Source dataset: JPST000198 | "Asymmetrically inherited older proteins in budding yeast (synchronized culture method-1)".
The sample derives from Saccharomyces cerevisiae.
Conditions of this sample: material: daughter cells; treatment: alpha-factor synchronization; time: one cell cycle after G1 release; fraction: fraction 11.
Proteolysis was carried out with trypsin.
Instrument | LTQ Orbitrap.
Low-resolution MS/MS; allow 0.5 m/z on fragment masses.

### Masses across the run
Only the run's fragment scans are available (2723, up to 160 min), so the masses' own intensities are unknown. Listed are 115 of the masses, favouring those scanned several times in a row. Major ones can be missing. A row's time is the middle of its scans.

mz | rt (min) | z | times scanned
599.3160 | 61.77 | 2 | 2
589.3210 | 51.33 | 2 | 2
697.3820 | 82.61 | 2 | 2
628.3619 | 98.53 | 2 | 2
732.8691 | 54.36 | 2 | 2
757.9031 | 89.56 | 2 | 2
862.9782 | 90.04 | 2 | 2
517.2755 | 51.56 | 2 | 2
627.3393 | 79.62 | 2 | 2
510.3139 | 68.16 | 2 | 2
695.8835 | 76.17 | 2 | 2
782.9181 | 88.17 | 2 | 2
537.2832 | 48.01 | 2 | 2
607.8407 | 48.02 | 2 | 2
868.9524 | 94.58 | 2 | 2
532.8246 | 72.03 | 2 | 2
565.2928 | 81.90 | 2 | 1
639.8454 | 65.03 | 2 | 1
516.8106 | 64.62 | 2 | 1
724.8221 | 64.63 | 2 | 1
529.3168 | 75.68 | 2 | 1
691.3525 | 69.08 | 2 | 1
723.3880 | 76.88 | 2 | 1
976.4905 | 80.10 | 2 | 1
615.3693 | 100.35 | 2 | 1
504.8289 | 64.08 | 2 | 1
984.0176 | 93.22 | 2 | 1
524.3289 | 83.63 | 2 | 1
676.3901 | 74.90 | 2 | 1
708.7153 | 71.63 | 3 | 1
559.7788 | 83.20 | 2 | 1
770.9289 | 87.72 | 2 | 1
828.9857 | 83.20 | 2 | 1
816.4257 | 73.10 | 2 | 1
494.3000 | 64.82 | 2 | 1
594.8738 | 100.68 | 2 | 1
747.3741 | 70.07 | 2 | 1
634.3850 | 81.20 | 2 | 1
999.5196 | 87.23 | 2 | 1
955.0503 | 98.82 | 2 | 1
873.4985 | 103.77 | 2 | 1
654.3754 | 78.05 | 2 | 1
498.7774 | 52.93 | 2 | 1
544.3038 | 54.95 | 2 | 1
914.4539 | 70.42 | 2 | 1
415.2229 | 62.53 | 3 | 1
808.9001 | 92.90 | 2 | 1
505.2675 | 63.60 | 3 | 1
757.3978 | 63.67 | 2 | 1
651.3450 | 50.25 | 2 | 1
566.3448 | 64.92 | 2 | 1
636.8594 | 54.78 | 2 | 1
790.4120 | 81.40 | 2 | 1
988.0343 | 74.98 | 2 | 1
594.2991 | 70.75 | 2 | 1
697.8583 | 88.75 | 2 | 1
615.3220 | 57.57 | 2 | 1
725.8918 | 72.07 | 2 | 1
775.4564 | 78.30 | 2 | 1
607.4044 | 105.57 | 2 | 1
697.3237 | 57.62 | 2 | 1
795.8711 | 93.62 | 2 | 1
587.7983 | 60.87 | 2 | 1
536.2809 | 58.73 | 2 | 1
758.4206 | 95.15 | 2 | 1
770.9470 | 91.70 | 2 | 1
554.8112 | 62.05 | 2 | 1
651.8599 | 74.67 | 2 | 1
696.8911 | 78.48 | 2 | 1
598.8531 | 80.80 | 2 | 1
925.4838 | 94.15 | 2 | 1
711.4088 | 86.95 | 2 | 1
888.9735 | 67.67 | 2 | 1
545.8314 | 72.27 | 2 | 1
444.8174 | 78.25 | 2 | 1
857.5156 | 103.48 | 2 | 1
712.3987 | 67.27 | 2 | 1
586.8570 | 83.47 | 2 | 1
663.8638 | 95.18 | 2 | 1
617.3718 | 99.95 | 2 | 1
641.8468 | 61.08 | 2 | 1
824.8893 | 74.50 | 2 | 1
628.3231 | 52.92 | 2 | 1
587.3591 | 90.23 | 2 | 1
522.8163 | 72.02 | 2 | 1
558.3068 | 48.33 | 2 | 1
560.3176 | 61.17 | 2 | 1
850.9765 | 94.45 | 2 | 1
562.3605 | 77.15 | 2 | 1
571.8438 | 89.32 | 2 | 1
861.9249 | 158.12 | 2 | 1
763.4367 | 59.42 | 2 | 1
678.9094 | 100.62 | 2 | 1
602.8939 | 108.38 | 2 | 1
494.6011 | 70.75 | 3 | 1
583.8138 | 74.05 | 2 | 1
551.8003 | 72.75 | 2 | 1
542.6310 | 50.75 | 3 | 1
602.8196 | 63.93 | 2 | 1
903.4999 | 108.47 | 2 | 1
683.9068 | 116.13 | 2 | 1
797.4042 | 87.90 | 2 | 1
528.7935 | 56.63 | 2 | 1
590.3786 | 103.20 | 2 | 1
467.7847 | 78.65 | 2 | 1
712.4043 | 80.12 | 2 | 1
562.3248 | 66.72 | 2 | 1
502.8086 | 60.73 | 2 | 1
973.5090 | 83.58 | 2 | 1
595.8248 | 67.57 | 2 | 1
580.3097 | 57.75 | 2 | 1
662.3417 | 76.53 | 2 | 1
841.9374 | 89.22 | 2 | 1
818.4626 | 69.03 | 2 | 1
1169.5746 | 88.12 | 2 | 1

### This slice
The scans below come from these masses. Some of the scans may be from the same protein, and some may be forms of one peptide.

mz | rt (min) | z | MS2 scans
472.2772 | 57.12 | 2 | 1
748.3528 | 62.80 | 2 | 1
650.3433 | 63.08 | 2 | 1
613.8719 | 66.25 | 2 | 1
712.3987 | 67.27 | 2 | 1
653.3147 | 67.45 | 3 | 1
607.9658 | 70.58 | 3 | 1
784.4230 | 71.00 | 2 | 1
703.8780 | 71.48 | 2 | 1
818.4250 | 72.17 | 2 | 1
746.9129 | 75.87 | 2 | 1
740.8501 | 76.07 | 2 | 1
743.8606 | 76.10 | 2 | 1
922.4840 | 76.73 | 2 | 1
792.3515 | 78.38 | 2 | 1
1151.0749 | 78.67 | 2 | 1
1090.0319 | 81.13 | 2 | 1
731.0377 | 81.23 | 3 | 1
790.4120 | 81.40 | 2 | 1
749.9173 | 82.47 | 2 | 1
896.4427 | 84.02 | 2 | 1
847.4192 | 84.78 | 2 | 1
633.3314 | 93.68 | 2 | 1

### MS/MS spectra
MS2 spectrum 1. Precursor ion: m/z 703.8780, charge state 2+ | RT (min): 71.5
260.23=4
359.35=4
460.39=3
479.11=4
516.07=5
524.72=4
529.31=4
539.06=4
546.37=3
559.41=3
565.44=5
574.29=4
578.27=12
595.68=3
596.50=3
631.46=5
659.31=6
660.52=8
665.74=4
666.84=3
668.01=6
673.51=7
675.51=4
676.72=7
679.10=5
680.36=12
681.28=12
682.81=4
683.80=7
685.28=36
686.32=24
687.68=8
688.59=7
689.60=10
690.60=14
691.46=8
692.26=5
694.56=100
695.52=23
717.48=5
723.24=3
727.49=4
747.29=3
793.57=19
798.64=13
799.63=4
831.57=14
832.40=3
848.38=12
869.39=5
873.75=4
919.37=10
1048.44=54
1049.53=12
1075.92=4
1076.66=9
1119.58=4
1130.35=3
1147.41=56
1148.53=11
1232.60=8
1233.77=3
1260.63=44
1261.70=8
Peak labels: 260.23 (y2); 559.41 (y5); 747.29 (y7); 546.37 (b4); 717.48 (b6); 848.38 (b7); 919.37 (b8); 1048.44 (b9); 1147.41 (b10); 1260.63 (b11); 529.31 (b4-NH3); 1119.58 (a10); 694.56 (parent-H2O++); 1049.53 (b9 isotope); 1148.53 (b10 isotope); 1261.70 (b11 isotope)
Possible sequences: {"REFINGMAEVIK": "confident, 99%"}

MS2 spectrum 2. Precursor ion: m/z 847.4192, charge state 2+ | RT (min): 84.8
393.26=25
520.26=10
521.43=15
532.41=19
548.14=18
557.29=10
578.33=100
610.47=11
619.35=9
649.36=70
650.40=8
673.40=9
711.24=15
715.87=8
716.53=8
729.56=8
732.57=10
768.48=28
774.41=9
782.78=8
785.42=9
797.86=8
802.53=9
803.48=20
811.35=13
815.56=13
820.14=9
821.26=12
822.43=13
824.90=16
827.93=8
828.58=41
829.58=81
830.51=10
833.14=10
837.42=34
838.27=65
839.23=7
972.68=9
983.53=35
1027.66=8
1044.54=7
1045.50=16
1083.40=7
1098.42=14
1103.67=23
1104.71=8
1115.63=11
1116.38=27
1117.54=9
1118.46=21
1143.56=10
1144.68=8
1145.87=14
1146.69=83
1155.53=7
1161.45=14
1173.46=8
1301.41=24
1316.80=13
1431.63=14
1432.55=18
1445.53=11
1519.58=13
Peak labels: 768.48 (y7); 983.53 (y9); 1146.69 (y10); 1316.80 (y12); 1431.63 (y13); 716.53 (y13++); 797.86 (y14++); 548.14 (b5); 711.24 (b6); 822.43 (b7-NH3); 520.26 (a5); 838.27 (parent-H2O++)
Possible sequences: {"VYDGIYQSLAGQMSR(+6)": "confident, 99%"}

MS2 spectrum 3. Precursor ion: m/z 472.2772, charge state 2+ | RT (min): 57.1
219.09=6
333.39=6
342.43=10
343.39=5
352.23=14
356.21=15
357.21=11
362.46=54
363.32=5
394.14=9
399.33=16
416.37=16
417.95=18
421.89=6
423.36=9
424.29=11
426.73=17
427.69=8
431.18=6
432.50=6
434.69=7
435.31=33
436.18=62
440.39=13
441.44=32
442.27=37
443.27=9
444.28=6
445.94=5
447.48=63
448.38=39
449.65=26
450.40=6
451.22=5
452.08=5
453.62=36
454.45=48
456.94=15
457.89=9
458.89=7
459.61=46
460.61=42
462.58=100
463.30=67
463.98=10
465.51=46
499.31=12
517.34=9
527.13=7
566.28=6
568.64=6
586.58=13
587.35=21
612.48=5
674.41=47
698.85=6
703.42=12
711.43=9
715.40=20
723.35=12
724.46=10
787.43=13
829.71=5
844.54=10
Peak labels: 587.35 (y5); 674.41 (y6); 787.43 (y7); 844.54 (y8); 454.45 (b5); 463.30 (parent-H2O++)
Possible sequences: {"VGISPETIK": "confident, 99%"}

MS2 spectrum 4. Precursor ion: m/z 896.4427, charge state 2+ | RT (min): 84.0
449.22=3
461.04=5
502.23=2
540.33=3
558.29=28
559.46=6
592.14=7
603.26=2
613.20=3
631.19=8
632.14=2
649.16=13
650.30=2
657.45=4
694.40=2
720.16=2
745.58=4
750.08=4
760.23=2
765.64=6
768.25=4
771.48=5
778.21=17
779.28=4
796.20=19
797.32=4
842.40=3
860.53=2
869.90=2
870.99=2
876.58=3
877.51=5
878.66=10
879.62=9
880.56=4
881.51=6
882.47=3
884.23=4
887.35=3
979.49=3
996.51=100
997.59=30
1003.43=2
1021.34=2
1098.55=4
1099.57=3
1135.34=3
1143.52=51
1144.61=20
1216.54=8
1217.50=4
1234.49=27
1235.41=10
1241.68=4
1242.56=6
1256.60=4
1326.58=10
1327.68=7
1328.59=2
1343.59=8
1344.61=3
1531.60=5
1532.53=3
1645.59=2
Peak labels: 461.04 (y4); 558.29 (y5); 657.45 (y6); 771.48 (y7); 842.40 (y8); 996.51 (y10); 1143.52 (y11); 1256.60 (y12); 1343.59 (y13); 649.16 (b6); 796.20 (b7); 1021.34 (b10); 1135.34 (b11); 1234.49 (b12); 1531.60 (b15); 1645.59 (b16); 979.49 (y10-NH3); 1326.58 (y13-NH3); 631.19 (b6-H2O); 778.21 (b7-H2O); 1003.43 (b10-H2O); 1216.54 (b12-H2O); 768.25 (a7); 887.35 (parent-H2O++); 559.46 (y5 isotope); 650.30 (b6 isotope); 779.28 (b7-H2O isotope); 797.32 (b7 isotope); 997.59 (y10 isotope); 1144.61 (y11 isotope); 1235.41 (b12 isotope); 1327.68 (y13-NH3 isotope); 1344.61 (y13 isotope); 1532.53 (b15 isotope)
Possible sequences: {"MMGESIFPGANVPTVNK": "confident, 99%"}

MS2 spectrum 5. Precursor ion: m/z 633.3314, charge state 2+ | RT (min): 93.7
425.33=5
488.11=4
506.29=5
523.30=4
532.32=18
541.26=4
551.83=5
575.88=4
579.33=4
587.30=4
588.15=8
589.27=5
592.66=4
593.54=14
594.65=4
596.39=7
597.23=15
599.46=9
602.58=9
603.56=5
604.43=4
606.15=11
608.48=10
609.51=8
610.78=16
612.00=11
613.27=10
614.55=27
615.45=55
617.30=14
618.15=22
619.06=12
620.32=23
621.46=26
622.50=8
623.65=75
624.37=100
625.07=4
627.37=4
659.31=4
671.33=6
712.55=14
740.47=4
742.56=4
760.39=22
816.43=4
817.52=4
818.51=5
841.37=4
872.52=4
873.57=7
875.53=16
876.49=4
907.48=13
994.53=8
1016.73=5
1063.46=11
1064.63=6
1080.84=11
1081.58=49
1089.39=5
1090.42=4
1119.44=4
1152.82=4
Peak labels: 659.31 (y5); 760.39 (y6); 907.48 (y7); 994.53 (y8); 1081.58 (y9); 506.29 (b5); 1063.46 (y9-H2O); 817.52 (b8-H2O); 579.33 (a6); 624.37 (parent-H2O++)
Possible sequences: {"IASSFTDLFMK(+6)": "confident, 99%"}

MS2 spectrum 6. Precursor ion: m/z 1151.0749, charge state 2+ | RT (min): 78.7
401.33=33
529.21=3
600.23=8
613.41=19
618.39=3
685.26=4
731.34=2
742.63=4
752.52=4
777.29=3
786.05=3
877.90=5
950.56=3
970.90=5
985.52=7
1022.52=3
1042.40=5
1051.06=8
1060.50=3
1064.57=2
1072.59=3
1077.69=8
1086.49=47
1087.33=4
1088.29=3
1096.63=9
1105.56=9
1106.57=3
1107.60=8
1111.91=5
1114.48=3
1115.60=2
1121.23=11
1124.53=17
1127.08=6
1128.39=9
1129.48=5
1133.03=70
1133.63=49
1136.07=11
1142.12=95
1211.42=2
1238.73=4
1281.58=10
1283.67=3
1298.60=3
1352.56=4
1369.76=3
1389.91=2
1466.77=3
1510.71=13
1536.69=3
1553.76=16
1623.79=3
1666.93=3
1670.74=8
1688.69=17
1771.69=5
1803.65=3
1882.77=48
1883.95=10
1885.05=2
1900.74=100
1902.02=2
Peak labels: 401.33 (y3); 613.41 (y5); 1124.53 (y10); 1298.60 (y12); 1369.76 (y13); 685.26 (y13++); 786.05 (y15++); 877.90 (y17++); 970.90 (y18++); 1051.06 (y19++); 1086.49 (y20++); 731.34 (b6); 1688.69 (b16); 1900.74 (b18); 1107.60 (y10-NH3); 1281.58 (y12-NH3); 1352.56 (y13-NH3); 1466.77 (y14-NH3); 1553.76 (y15-NH3); 529.21 (b4-H2O); 600.23 (b5-H2O); 1670.74 (b16-H2O); 1882.77 (b18-H2O); 1142.12 (parent-H2O++); 1883.95 (b18-H2O isotope)
Possible sequences: {"EAC(cam)WAISNASSGGLQRPDIIR": "confident, 99%"}

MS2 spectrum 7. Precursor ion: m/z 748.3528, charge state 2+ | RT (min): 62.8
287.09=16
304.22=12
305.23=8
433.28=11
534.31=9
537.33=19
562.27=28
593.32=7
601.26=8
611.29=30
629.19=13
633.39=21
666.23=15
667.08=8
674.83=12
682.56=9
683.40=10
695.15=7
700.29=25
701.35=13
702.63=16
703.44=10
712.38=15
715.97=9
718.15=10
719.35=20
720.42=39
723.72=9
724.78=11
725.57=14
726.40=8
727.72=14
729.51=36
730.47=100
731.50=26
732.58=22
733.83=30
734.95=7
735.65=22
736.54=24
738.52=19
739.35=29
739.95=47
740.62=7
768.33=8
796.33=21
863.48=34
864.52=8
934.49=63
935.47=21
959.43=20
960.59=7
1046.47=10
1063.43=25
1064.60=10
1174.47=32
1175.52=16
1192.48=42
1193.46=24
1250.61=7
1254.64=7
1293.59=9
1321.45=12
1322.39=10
Peak labels: 537.33 (y4); 700.29 (y5); 863.48 (y6); 934.49 (y7); 1063.43 (y8); 1192.48 (y9); 674.83 (y10++); 304.22 (b2); 433.28 (b3); 562.27 (b4); 633.39 (b5); 796.33 (b6); 959.43 (b7); 1046.47 (b8); 1174.47 (b9); 1321.45 (b10); 287.09 (b2-NH3); 534.31 (a4); 768.33 (a6); 1293.59 (a10); 739.35 (parent-H2O++); 701.35 (y5 isotope); 864.52 (y6 isotope); 935.47 (y7 isotope); 960.59 (b7 isotope); 1064.60 (y8 isotope); 1193.46 (y9 isotope); 1322.39 (b10 isotope)
Possible sequences: {"FREEAYYSQFR": "confident, 99%"}

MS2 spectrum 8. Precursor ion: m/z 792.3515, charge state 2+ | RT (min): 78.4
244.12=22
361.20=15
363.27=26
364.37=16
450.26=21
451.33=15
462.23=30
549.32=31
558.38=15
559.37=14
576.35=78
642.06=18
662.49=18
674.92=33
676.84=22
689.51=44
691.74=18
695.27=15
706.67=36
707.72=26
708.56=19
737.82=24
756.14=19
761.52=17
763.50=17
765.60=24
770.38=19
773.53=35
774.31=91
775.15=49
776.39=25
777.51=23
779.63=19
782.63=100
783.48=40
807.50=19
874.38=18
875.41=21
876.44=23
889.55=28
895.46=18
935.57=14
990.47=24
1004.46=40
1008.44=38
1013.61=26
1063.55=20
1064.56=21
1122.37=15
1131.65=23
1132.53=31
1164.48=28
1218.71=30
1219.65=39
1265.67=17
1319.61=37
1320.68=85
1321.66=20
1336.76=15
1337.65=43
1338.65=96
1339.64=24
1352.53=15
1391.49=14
Peak labels: 361.20 (y2); 462.23 (y3); 576.35 (y4); 689.51 (y5); 889.55 (y7); 1004.46 (y8); 1164.48 (y9); 1265.67 (y10); 695.27 (b6); 895.46 (b8); 1008.44 (b9); 1122.37 (b10); 558.38 (y4-H2O); 990.47 (b9-H2O); 1391.49 (b12-H2O)
Possible sequences: {"GC(cam)TTC(cam)DSLLNTWR": "confident, 99%"}

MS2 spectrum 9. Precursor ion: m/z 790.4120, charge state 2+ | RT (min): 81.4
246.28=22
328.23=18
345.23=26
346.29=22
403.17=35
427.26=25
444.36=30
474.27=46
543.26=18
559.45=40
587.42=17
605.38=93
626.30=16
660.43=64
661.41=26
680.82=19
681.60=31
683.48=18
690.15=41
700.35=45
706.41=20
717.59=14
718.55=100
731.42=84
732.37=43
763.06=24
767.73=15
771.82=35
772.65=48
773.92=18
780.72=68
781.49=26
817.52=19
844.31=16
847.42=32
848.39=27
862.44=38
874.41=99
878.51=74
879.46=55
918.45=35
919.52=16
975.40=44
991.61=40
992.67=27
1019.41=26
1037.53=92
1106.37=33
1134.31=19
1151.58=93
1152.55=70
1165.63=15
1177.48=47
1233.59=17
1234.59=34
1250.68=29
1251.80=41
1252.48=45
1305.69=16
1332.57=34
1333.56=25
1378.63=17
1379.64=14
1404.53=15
Peak labels: 403.17 (y4); 474.27 (y5); 605.38 (y6); 718.55 (y7); 817.52 (y8); 874.41 (y9); 1037.53 (y10); 1165.63 (y11); 1252.48 (y12); 328.23 (b3); 543.26 (b5); 706.41 (b6); 862.44 (b8); 975.40 (b9); 1106.37 (b10); 1177.48 (b11); 1234.59 (b12); 1305.69 (b13); 844.31 (b8-H2O)
Possible sequences: {"IDVSQYGVIMAGAQK": "confident, 99%"}

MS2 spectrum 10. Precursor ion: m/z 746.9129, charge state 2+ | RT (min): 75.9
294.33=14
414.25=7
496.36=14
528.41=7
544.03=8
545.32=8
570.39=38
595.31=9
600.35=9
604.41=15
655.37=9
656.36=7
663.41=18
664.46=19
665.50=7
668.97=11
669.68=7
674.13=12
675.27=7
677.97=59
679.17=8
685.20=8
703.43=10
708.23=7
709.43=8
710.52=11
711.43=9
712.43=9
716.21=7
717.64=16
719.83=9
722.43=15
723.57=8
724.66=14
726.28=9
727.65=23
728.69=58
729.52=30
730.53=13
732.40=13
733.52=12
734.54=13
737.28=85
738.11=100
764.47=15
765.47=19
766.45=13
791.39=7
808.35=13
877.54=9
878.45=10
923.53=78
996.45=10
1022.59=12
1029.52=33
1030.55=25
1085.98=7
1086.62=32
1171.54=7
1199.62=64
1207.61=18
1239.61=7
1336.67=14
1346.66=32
Peak labels: 294.33 (y2); 570.39 (y4); 685.20 (y5); 1239.61 (y10); 1336.67 (y11); 668.97 (y11++); 808.35 (b7); 923.53 (b8); 1086.62 (b9); 544.03 (b9++); 1199.62 (b10); 1346.66 (b11); 674.13 (b11++); 791.39 (b7-NH3); 1171.54 (a10); 738.11 (parent-H2O++)
Possible sequences: {"RPVLVNEDYLFK": "confident, 99%"}

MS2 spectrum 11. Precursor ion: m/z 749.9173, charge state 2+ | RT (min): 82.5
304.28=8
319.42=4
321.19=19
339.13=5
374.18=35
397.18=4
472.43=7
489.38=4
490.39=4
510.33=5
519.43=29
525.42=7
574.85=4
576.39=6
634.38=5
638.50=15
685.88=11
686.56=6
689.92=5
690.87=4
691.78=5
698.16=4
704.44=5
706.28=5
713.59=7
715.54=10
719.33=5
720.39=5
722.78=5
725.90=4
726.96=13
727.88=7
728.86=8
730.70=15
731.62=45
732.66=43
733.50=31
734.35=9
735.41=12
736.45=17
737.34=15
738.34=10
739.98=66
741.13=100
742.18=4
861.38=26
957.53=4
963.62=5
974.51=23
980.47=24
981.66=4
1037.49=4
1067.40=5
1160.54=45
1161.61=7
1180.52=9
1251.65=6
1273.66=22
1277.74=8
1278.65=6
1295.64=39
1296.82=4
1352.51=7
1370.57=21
Peak labels: 634.38 (y6); 861.38 (y8); 974.51 (y9); 1160.54 (y10); 1273.66 (y11); 1370.57 (y12); 685.88 (y12++); 339.13 (b3); 638.50 (b5); 980.47 (b8); 1067.40 (b9); 1180.52 (b10); 1295.64 (b11); 957.53 (y9-NH3); 321.19 (b3-H2O); 963.62 (b8-NH3); 1277.74 (b11-H2O); 741.13 (parent-H2O++); 981.66 (b8 isotope); 1161.61 (y10 isotope); 1296.82 (b11 isotope)
Possible sequences: {"KPLWILNDSLDGK": "confident, 99%"}

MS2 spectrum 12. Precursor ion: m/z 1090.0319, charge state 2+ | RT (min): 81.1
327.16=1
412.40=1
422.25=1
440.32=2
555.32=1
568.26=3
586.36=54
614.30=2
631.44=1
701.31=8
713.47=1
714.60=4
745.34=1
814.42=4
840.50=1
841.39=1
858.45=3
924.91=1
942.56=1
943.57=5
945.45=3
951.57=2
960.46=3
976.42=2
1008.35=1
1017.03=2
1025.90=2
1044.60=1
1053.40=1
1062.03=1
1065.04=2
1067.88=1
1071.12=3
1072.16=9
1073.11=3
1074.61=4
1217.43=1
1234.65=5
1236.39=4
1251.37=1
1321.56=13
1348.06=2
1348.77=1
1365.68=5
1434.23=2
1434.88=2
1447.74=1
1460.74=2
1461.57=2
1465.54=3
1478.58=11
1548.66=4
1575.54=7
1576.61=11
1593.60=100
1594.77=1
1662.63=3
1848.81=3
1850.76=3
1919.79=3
Peak labels: 586.36 (y6); 701.31 (y7); 814.42 (y8); 943.57 (y9); 1074.61 (y10); 1234.65 (y11); 1321.56 (y12); 1548.66 (y14); 1850.76 (y17); 976.42 (y18++); 1025.90 (y19++); 858.45 (b8); 945.45 (b9); 1236.39 (b11); 1365.68 (b12); 1478.58 (b13); 1593.60 (b14); 1848.81 (b17); 1919.79 (b18); 960.46 (b18++); 568.26 (y6-H2O); 1575.54 (b14-H2O); 1576.61 (b14-NH3); 1594.77 (b14 isotope)
Possible sequences: {"KVTGMNNLSC(cam)MEIDPSAALK": "confident, 99%"}

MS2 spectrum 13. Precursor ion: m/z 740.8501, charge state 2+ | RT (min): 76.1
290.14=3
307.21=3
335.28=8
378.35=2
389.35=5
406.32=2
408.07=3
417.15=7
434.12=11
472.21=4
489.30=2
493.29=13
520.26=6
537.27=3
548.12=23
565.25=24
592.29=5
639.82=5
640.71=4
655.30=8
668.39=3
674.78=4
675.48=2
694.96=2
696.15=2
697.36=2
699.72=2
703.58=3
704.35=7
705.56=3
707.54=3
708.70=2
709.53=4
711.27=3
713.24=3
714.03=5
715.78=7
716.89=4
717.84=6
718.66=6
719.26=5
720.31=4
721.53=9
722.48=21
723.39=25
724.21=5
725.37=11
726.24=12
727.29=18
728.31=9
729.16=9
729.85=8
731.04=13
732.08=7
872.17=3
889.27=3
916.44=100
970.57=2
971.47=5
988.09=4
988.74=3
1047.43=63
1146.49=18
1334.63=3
Peak labels: 378.35 (y3); 493.29 (y4); 592.29 (y5); 916.44 (y8); 1047.43 (y9); 1146.49 (y10); 655.30 (y11++); 335.28 (b3); 434.12 (b4); 565.25 (b5); 889.27 (b8); 1334.63 (b12); 290.14 (y2-NH3); 417.15 (b4-NH3); 548.12 (b5-NH3); 970.57 (b9-H2O); 971.47 (b9-NH3); 406.32 (a4); 537.27 (a5)
Possible sequences: {"GNYVMPNLVDAC(cam)K": "confident, 99%"}

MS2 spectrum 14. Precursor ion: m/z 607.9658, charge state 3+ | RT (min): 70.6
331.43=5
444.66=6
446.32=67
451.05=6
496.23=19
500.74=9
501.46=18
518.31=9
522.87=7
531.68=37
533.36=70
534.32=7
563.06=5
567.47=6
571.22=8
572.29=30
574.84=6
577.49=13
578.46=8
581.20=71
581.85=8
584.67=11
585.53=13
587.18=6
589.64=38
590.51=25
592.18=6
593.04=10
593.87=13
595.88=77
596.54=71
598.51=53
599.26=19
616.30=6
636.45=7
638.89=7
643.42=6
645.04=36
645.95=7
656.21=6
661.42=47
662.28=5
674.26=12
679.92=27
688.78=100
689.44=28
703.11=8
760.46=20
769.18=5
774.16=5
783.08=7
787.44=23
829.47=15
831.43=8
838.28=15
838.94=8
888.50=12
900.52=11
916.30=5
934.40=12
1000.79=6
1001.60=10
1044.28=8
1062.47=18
Peak labels: 446.32 (y4); 533.36 (y5); 661.42 (y6); 760.46 (y7); 831.43 (y8); 888.50 (y9); 518.31 (y10++); 574.84 (y11++); 638.89 (y13++); 703.11 (y14++); 783.08 (y15++); 674.26 (b6); 787.44 (b7); 934.40 (b8); 496.23 (b9++); 1062.47 (b10); 531.68 (b10++); 581.20 (b11++); 688.78 (b13++); 643.42 (y6-H2O); 656.21 (b6-H2O); 522.87 (b10-H2O++); 572.29 (b11-H2O++); 636.45 (b12-H2O++); 679.92 (b13-H2O++); 829.47 (b16-H2O++); 534.32 (y5 isotope); 662.28 (y6 isotope)
Possible sequences: {"EQC(cam)QGALFGAVQSPTTK": "confident, 99%"}

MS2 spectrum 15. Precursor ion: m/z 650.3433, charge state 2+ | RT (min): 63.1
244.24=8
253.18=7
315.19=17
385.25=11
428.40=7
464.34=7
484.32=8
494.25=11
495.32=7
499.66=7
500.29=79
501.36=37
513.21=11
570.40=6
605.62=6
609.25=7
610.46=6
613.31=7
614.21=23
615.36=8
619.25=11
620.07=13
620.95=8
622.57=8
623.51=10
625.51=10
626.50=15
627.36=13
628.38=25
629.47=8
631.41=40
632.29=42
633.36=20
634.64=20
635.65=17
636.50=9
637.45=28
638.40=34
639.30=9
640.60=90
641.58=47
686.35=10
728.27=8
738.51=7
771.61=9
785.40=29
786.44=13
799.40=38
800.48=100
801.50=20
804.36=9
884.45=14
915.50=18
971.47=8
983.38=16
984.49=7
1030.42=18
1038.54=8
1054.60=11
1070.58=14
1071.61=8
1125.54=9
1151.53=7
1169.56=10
Peak labels: 800.48 (y6); 915.50 (y7); 1030.42 (y8); 385.25 (b3); 500.29 (b4); 686.35 (b5); 799.40 (b6); 1125.54 (b9); 484.32 (y4-NH3); 1169.56 (y9-NH3); 253.18 (b2-NH3); 801.50 (y6 isotope)
Possible sequences: {"IRDDWIPTQR": "confident, 99%"}

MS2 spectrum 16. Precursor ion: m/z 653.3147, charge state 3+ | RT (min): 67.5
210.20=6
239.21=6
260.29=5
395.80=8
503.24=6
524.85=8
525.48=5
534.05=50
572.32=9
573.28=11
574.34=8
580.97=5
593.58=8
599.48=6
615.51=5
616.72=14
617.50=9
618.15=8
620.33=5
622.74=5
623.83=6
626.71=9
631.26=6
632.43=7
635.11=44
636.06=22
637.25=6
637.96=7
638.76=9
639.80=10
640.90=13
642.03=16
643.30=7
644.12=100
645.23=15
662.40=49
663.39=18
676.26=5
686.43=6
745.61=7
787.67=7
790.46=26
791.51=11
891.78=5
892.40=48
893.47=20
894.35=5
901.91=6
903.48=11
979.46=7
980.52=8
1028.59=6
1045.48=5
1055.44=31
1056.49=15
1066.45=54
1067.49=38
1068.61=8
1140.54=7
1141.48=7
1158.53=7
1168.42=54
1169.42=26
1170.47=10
Peak labels: 662.40 (y5); 790.46 (y6); 395.80 (y6++); 903.48 (y7); 1066.45 (y8); 534.05 (y8++); 642.03 (y10++); 787.67 (y12++); 676.26 (b5); 1055.44 (b8); 1168.42 (b9); 524.85 (y8-H2O++); 239.21 (b2-NH3); 639.80 (b10-H2O++); 892.40 (b7 or b14++); 663.39 (y5 isotope); 791.51 (y6 isotope); 1056.49 (b8 isotope); 1067.49 (y8 isotope); 1169.42 (b9 isotope)
Possible sequences: {"RVEMC(cam)SEYLKPFNER": "confident, 99%"}

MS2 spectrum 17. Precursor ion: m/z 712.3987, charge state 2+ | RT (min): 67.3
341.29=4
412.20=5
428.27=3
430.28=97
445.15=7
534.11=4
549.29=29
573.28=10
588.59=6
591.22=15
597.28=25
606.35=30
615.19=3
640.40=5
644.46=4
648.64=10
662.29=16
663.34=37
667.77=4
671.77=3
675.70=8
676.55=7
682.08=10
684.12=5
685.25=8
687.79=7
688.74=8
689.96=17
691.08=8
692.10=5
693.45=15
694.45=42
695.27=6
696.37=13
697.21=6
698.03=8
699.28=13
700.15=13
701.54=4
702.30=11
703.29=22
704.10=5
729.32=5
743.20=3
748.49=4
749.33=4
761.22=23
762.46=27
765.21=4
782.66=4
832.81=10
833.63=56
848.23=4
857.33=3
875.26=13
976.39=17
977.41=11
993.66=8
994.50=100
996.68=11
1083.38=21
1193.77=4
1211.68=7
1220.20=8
Peak labels: 549.29 (y5); 663.34 (y6); 762.46 (y7); 833.63 (y8); 996.68 (y9); 1083.38 (y10); 1211.68 (y11); 606.35 (y11++); 341.29 (b3); 428.27 (b4); 591.22 (b5); 662.29 (b6); 761.22 (b7); 875.26 (b8); 597.28 (y11-H2O++); 573.28 (b5-H2O); 857.33 (b8-H2O); 703.29 (parent-H2O++)
Possible sequences: {"IVQSYAVNLPEGK(+6)": "confident, 99%"}

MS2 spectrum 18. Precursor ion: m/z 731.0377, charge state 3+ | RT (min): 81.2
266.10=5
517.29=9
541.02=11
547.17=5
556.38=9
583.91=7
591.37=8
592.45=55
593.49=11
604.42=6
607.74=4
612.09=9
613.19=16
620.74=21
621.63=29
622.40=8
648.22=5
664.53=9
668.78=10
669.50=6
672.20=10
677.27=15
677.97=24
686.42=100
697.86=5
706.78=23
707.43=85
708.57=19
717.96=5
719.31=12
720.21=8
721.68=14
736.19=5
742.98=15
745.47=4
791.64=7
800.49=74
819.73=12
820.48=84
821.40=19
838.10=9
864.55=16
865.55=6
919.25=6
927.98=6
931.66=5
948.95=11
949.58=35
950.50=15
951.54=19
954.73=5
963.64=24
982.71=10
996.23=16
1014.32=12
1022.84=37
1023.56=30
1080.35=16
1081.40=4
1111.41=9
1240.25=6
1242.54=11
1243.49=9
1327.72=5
Peak labels: 266.10 (y2); 592.45 (y6); 707.43 (y7); 820.48 (y8); 949.58 (y9); 541.02 (y10++); 620.74 (y11++); 1327.72 (y12); 664.53 (y12++); 864.55 (b8); 951.54 (b9); 556.38 (b10++); 1242.54 (b11); 686.42 (b12++); 742.98 (b13++); 800.49 (b14++); 927.98 (b17++); 963.64 (b18++); 931.66 (y9-H2O); 593.49 (y6 isotope); 708.57 (y7 isotope); 821.40 (y8 isotope); 865.55 (b8 isotope); 950.50 (y9 isotope); 1243.49 (b11 isotope)
Possible sequences: {"K(+6)VTGMNNLSC(cam)MEIDPSAALK(+6)": "fairly confident, 90%"}

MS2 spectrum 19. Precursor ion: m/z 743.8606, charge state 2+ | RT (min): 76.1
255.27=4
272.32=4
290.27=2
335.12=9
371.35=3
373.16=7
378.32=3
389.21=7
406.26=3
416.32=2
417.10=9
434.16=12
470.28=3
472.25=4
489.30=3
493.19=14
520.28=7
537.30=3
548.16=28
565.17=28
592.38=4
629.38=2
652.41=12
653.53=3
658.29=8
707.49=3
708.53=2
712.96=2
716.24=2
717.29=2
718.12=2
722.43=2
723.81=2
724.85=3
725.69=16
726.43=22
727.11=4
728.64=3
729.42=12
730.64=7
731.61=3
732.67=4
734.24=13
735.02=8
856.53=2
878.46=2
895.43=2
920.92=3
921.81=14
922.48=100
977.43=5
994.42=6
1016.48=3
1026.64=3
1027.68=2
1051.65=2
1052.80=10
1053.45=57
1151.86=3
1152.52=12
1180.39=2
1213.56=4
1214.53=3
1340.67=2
Compared with scan 13, this peptide measures about 6.02 Da heavier. Recurring here: scan 13's b3, b4 and b5. Shifted by that mass, divided by the ion's charge: scan 13's y8 to 922.48, y9 to 1053.45, y10 to 1152.52, y11++ to 658.29.
Peak labels: 922.48 (y8); 1053.45 (y9); 1152.52 (y10); 658.29 (y11++); 335.12 (b3); 434.16 (b4); 565.17 (b5); 417.10 (b4-NH3); 548.16 (b5-NH3); 406.26 (a4); 537.30 (a5)
Possible sequences: {"GNYVMPNLVDAC(cam)K(+6)": "tentative, 60%"}

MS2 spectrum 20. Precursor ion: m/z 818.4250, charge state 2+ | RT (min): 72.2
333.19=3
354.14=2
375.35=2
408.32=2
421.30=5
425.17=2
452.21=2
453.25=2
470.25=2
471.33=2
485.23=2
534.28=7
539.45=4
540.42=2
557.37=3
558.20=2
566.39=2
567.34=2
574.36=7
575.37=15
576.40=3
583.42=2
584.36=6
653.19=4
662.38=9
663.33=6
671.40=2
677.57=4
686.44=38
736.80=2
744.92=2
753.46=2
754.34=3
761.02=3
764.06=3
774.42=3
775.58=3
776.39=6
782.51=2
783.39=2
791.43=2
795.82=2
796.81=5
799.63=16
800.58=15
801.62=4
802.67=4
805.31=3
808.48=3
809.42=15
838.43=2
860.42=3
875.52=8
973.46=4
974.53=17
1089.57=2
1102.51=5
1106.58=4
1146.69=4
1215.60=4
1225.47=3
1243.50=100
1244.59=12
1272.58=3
Peak labels: 421.30 (y4); 534.28 (y5); 776.39 (y7); 875.52 (y8); 974.53 (y9); 1146.69 (y11); 1243.50 (y12); 686.44 (y13++); 662.38 (b6); 860.42 (b8); 973.46 (b9); 1102.51 (b10); 1215.60 (b11); 1272.58 (b12); 375.35 (b3-H2O); 809.42 (parent-H2O++); 1244.59 (y12 isotope)
Possible sequences: {"YTKPGDVVLELGC(cam)GK": "confident, 99%"}

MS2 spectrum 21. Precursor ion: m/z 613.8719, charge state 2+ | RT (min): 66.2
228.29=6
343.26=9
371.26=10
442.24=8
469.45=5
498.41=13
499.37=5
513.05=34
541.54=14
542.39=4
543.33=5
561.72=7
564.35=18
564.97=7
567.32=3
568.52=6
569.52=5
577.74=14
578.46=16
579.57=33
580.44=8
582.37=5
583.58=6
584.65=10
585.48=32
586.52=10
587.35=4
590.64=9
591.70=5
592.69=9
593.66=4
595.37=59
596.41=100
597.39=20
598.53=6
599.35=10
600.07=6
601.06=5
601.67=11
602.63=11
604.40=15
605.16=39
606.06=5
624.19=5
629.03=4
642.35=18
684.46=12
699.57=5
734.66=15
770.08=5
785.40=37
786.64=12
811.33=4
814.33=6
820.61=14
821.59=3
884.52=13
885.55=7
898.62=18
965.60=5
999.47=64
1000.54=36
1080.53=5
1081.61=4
Peak labels: 585.48 (y5); 684.46 (y6); 785.40 (y7); 884.52 (y8); 999.47 (y9); 564.35 (y10++); 228.29 (b2); 343.26 (b3); 442.24 (b4); 543.33 (b5); 642.35 (b6); 965.60 (b9); 1080.53 (b10); 567.32 (y5-H2O); 605.16 (parent-H2O++); 586.52 (y5 isotope); 885.55 (y8 isotope); 1000.54 (y9 isotope); 1081.61 (b10 isotope)
Possible sequences: {"VKDVTVPLLDK": "confident, 99%"}

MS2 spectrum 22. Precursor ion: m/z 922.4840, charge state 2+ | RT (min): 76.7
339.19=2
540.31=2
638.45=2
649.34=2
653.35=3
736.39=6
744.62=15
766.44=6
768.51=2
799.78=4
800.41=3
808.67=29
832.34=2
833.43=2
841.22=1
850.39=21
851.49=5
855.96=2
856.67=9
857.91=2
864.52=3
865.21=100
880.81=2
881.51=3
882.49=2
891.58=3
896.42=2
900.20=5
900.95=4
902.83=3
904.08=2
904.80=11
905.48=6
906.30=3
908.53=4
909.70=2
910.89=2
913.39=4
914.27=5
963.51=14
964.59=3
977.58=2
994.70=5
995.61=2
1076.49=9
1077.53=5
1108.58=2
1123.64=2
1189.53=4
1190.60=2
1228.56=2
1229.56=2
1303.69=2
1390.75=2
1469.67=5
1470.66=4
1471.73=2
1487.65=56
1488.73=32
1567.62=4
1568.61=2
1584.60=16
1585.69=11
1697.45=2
Peak labels: 649.34 (y5); 736.39 (y6); 850.39 (y7); 963.51 (y8); 1076.49 (y9); 1189.53 (y10); 1303.69 (y11); 1390.75 (y12); 1487.65 (y13); 744.62 (y13++); 808.67 (y14++); 865.21 (y15++); 768.51 (b7); 881.51 (b8); 994.70 (b9); 1108.58 (b10); 1584.60 (b14); 833.43 (y7-NH3); 339.19 (b3-H2O); 864.52 (b8-NH3); 1567.62 (b14-NH3); 913.39 (parent-H2O++); 851.49 (y7 isotope); 964.59 (y8 isotope); 995.61 (b9 isotope); 1077.53 (y9 isotope); 1190.60 (y10 isotope); 1488.73 (y13 isotope); 1568.61 (b14-NH3 isotope); 1585.69 (b14 isotope)
Possible sequences: {"DLKPSNLLINSNC(cam)DLK": "leaning, 75%", "DIKPSNLLLNSNC(cam)DLK": "doubtful, 25%"}
The I/L forms fit the peaks equally well.

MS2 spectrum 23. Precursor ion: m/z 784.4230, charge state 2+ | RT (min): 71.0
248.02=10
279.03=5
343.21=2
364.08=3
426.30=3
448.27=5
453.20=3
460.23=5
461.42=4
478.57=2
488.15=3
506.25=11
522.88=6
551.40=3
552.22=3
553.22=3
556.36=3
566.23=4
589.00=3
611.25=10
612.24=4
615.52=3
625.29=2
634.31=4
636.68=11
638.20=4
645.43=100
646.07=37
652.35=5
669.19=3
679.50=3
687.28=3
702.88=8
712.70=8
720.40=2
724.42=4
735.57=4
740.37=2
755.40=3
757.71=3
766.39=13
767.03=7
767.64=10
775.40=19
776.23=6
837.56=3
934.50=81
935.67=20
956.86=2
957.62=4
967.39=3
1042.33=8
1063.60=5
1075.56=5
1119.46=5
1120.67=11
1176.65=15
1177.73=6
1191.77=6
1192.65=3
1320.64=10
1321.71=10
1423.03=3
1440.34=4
Peak labels: 248.02 (y2); 448.27 (y4); 611.25 (y5); 724.42 (y6); 837.56 (y7); 934.50 (y8); 1176.65 (y11); 589.00 (y11++); 645.43 (y12++); 702.88 (y13++); 279.03 (b2); 506.25 (b5); 634.31 (b6); 957.62 (b9); 1120.67 (b10); 1320.64 (b12); 488.15 (b5-H2O); 364.08 (a3); 775.40 (parent-H2O++); 612.24 (y5 isotope); 935.67 (y8 isotope); 1177.73 (y11 isotope)
Possible sequences: {"YDLGGKPLLYAETK": "confident, 99%"}

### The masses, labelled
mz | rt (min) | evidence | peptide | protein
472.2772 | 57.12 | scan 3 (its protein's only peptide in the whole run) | VGISPETIK | RIB5 (rests on one peptide)
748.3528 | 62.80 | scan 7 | FREEAYYSQFR | TCD2
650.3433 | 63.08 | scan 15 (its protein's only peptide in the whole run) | IRDDWIPTQR | RQC1 (rests on one peptide)
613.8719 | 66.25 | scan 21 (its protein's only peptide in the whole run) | VKDVTVPLLDK | YNL247W (rests on one peptide)
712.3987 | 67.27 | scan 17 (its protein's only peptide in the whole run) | IVQSYAVNLPEGK(+6) | LYS4 (rests on one peptide)
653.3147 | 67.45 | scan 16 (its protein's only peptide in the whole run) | RVEMC(cam)SEYLKPFNER | ARH1 (rests on one peptide)
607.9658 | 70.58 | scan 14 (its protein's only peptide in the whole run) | EQC(cam)QGALFGAVQSPTTK | LYS12 (rests on one peptide)
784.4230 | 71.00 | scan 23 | YDLGGKPLLYAETK | TSR4
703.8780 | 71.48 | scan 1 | REFINGMAEVIK | ARO1
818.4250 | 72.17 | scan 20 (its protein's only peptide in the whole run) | YTKPGDVVLELGC(cam)GK | ABD1 (rests on one peptide)
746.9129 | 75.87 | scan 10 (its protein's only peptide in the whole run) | RPVLVNEDYLFK | YOR022C (rests on one peptide)
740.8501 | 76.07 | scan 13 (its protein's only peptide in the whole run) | GNYVMPNLVDAC(cam)K | IMP4 (rests on one peptide)
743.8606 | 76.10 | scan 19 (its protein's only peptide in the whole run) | GNYVMPNLVDAC(cam)K(+6) (uncertain) | IMP4, if the peptide is right (rests on one peptide)
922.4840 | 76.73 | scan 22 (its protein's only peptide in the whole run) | DLKPSNLLINSNC(cam)DLK (I or L uncertain) | FUS3 (or a close relative) (rests on one peptide)
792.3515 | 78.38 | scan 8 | GC(cam)TTC(cam)DSLLNTWR | ISC1
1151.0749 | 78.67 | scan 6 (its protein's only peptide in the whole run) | EAC(cam)WAISNASSGGLQRPDIIR | SRP1 (rests on one peptide)
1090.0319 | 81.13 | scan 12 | KVTGMNNLSC(cam)MEIDPSAALK | GET3
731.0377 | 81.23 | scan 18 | K(+6)VTGMNNLSC(cam)MEIDPSAALK(+6) | GET3
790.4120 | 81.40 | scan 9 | IDVSQYGVIMAGAQK | SER1
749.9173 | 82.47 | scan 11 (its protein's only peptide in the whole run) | KPLWILNDSLDGK | UME1 (rests on one peptide)
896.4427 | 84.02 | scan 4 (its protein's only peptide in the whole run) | MMGESIFPGANVPTVNK | RRT2 (rests on one peptide)
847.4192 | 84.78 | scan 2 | VYDGIYQSLAGQMSR(+6) | TCD2
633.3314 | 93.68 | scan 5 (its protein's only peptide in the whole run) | IASSFTDLFMK(+6) | YMR310C (rests on one peptide)

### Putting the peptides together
- Scans 2 and 7: 2 peptides of tRNA threonylcarbamoyladenosine dehydratase 2 (TCD2, P36101). These scans cover residues 333-347 and 437-447 of its 447 residues.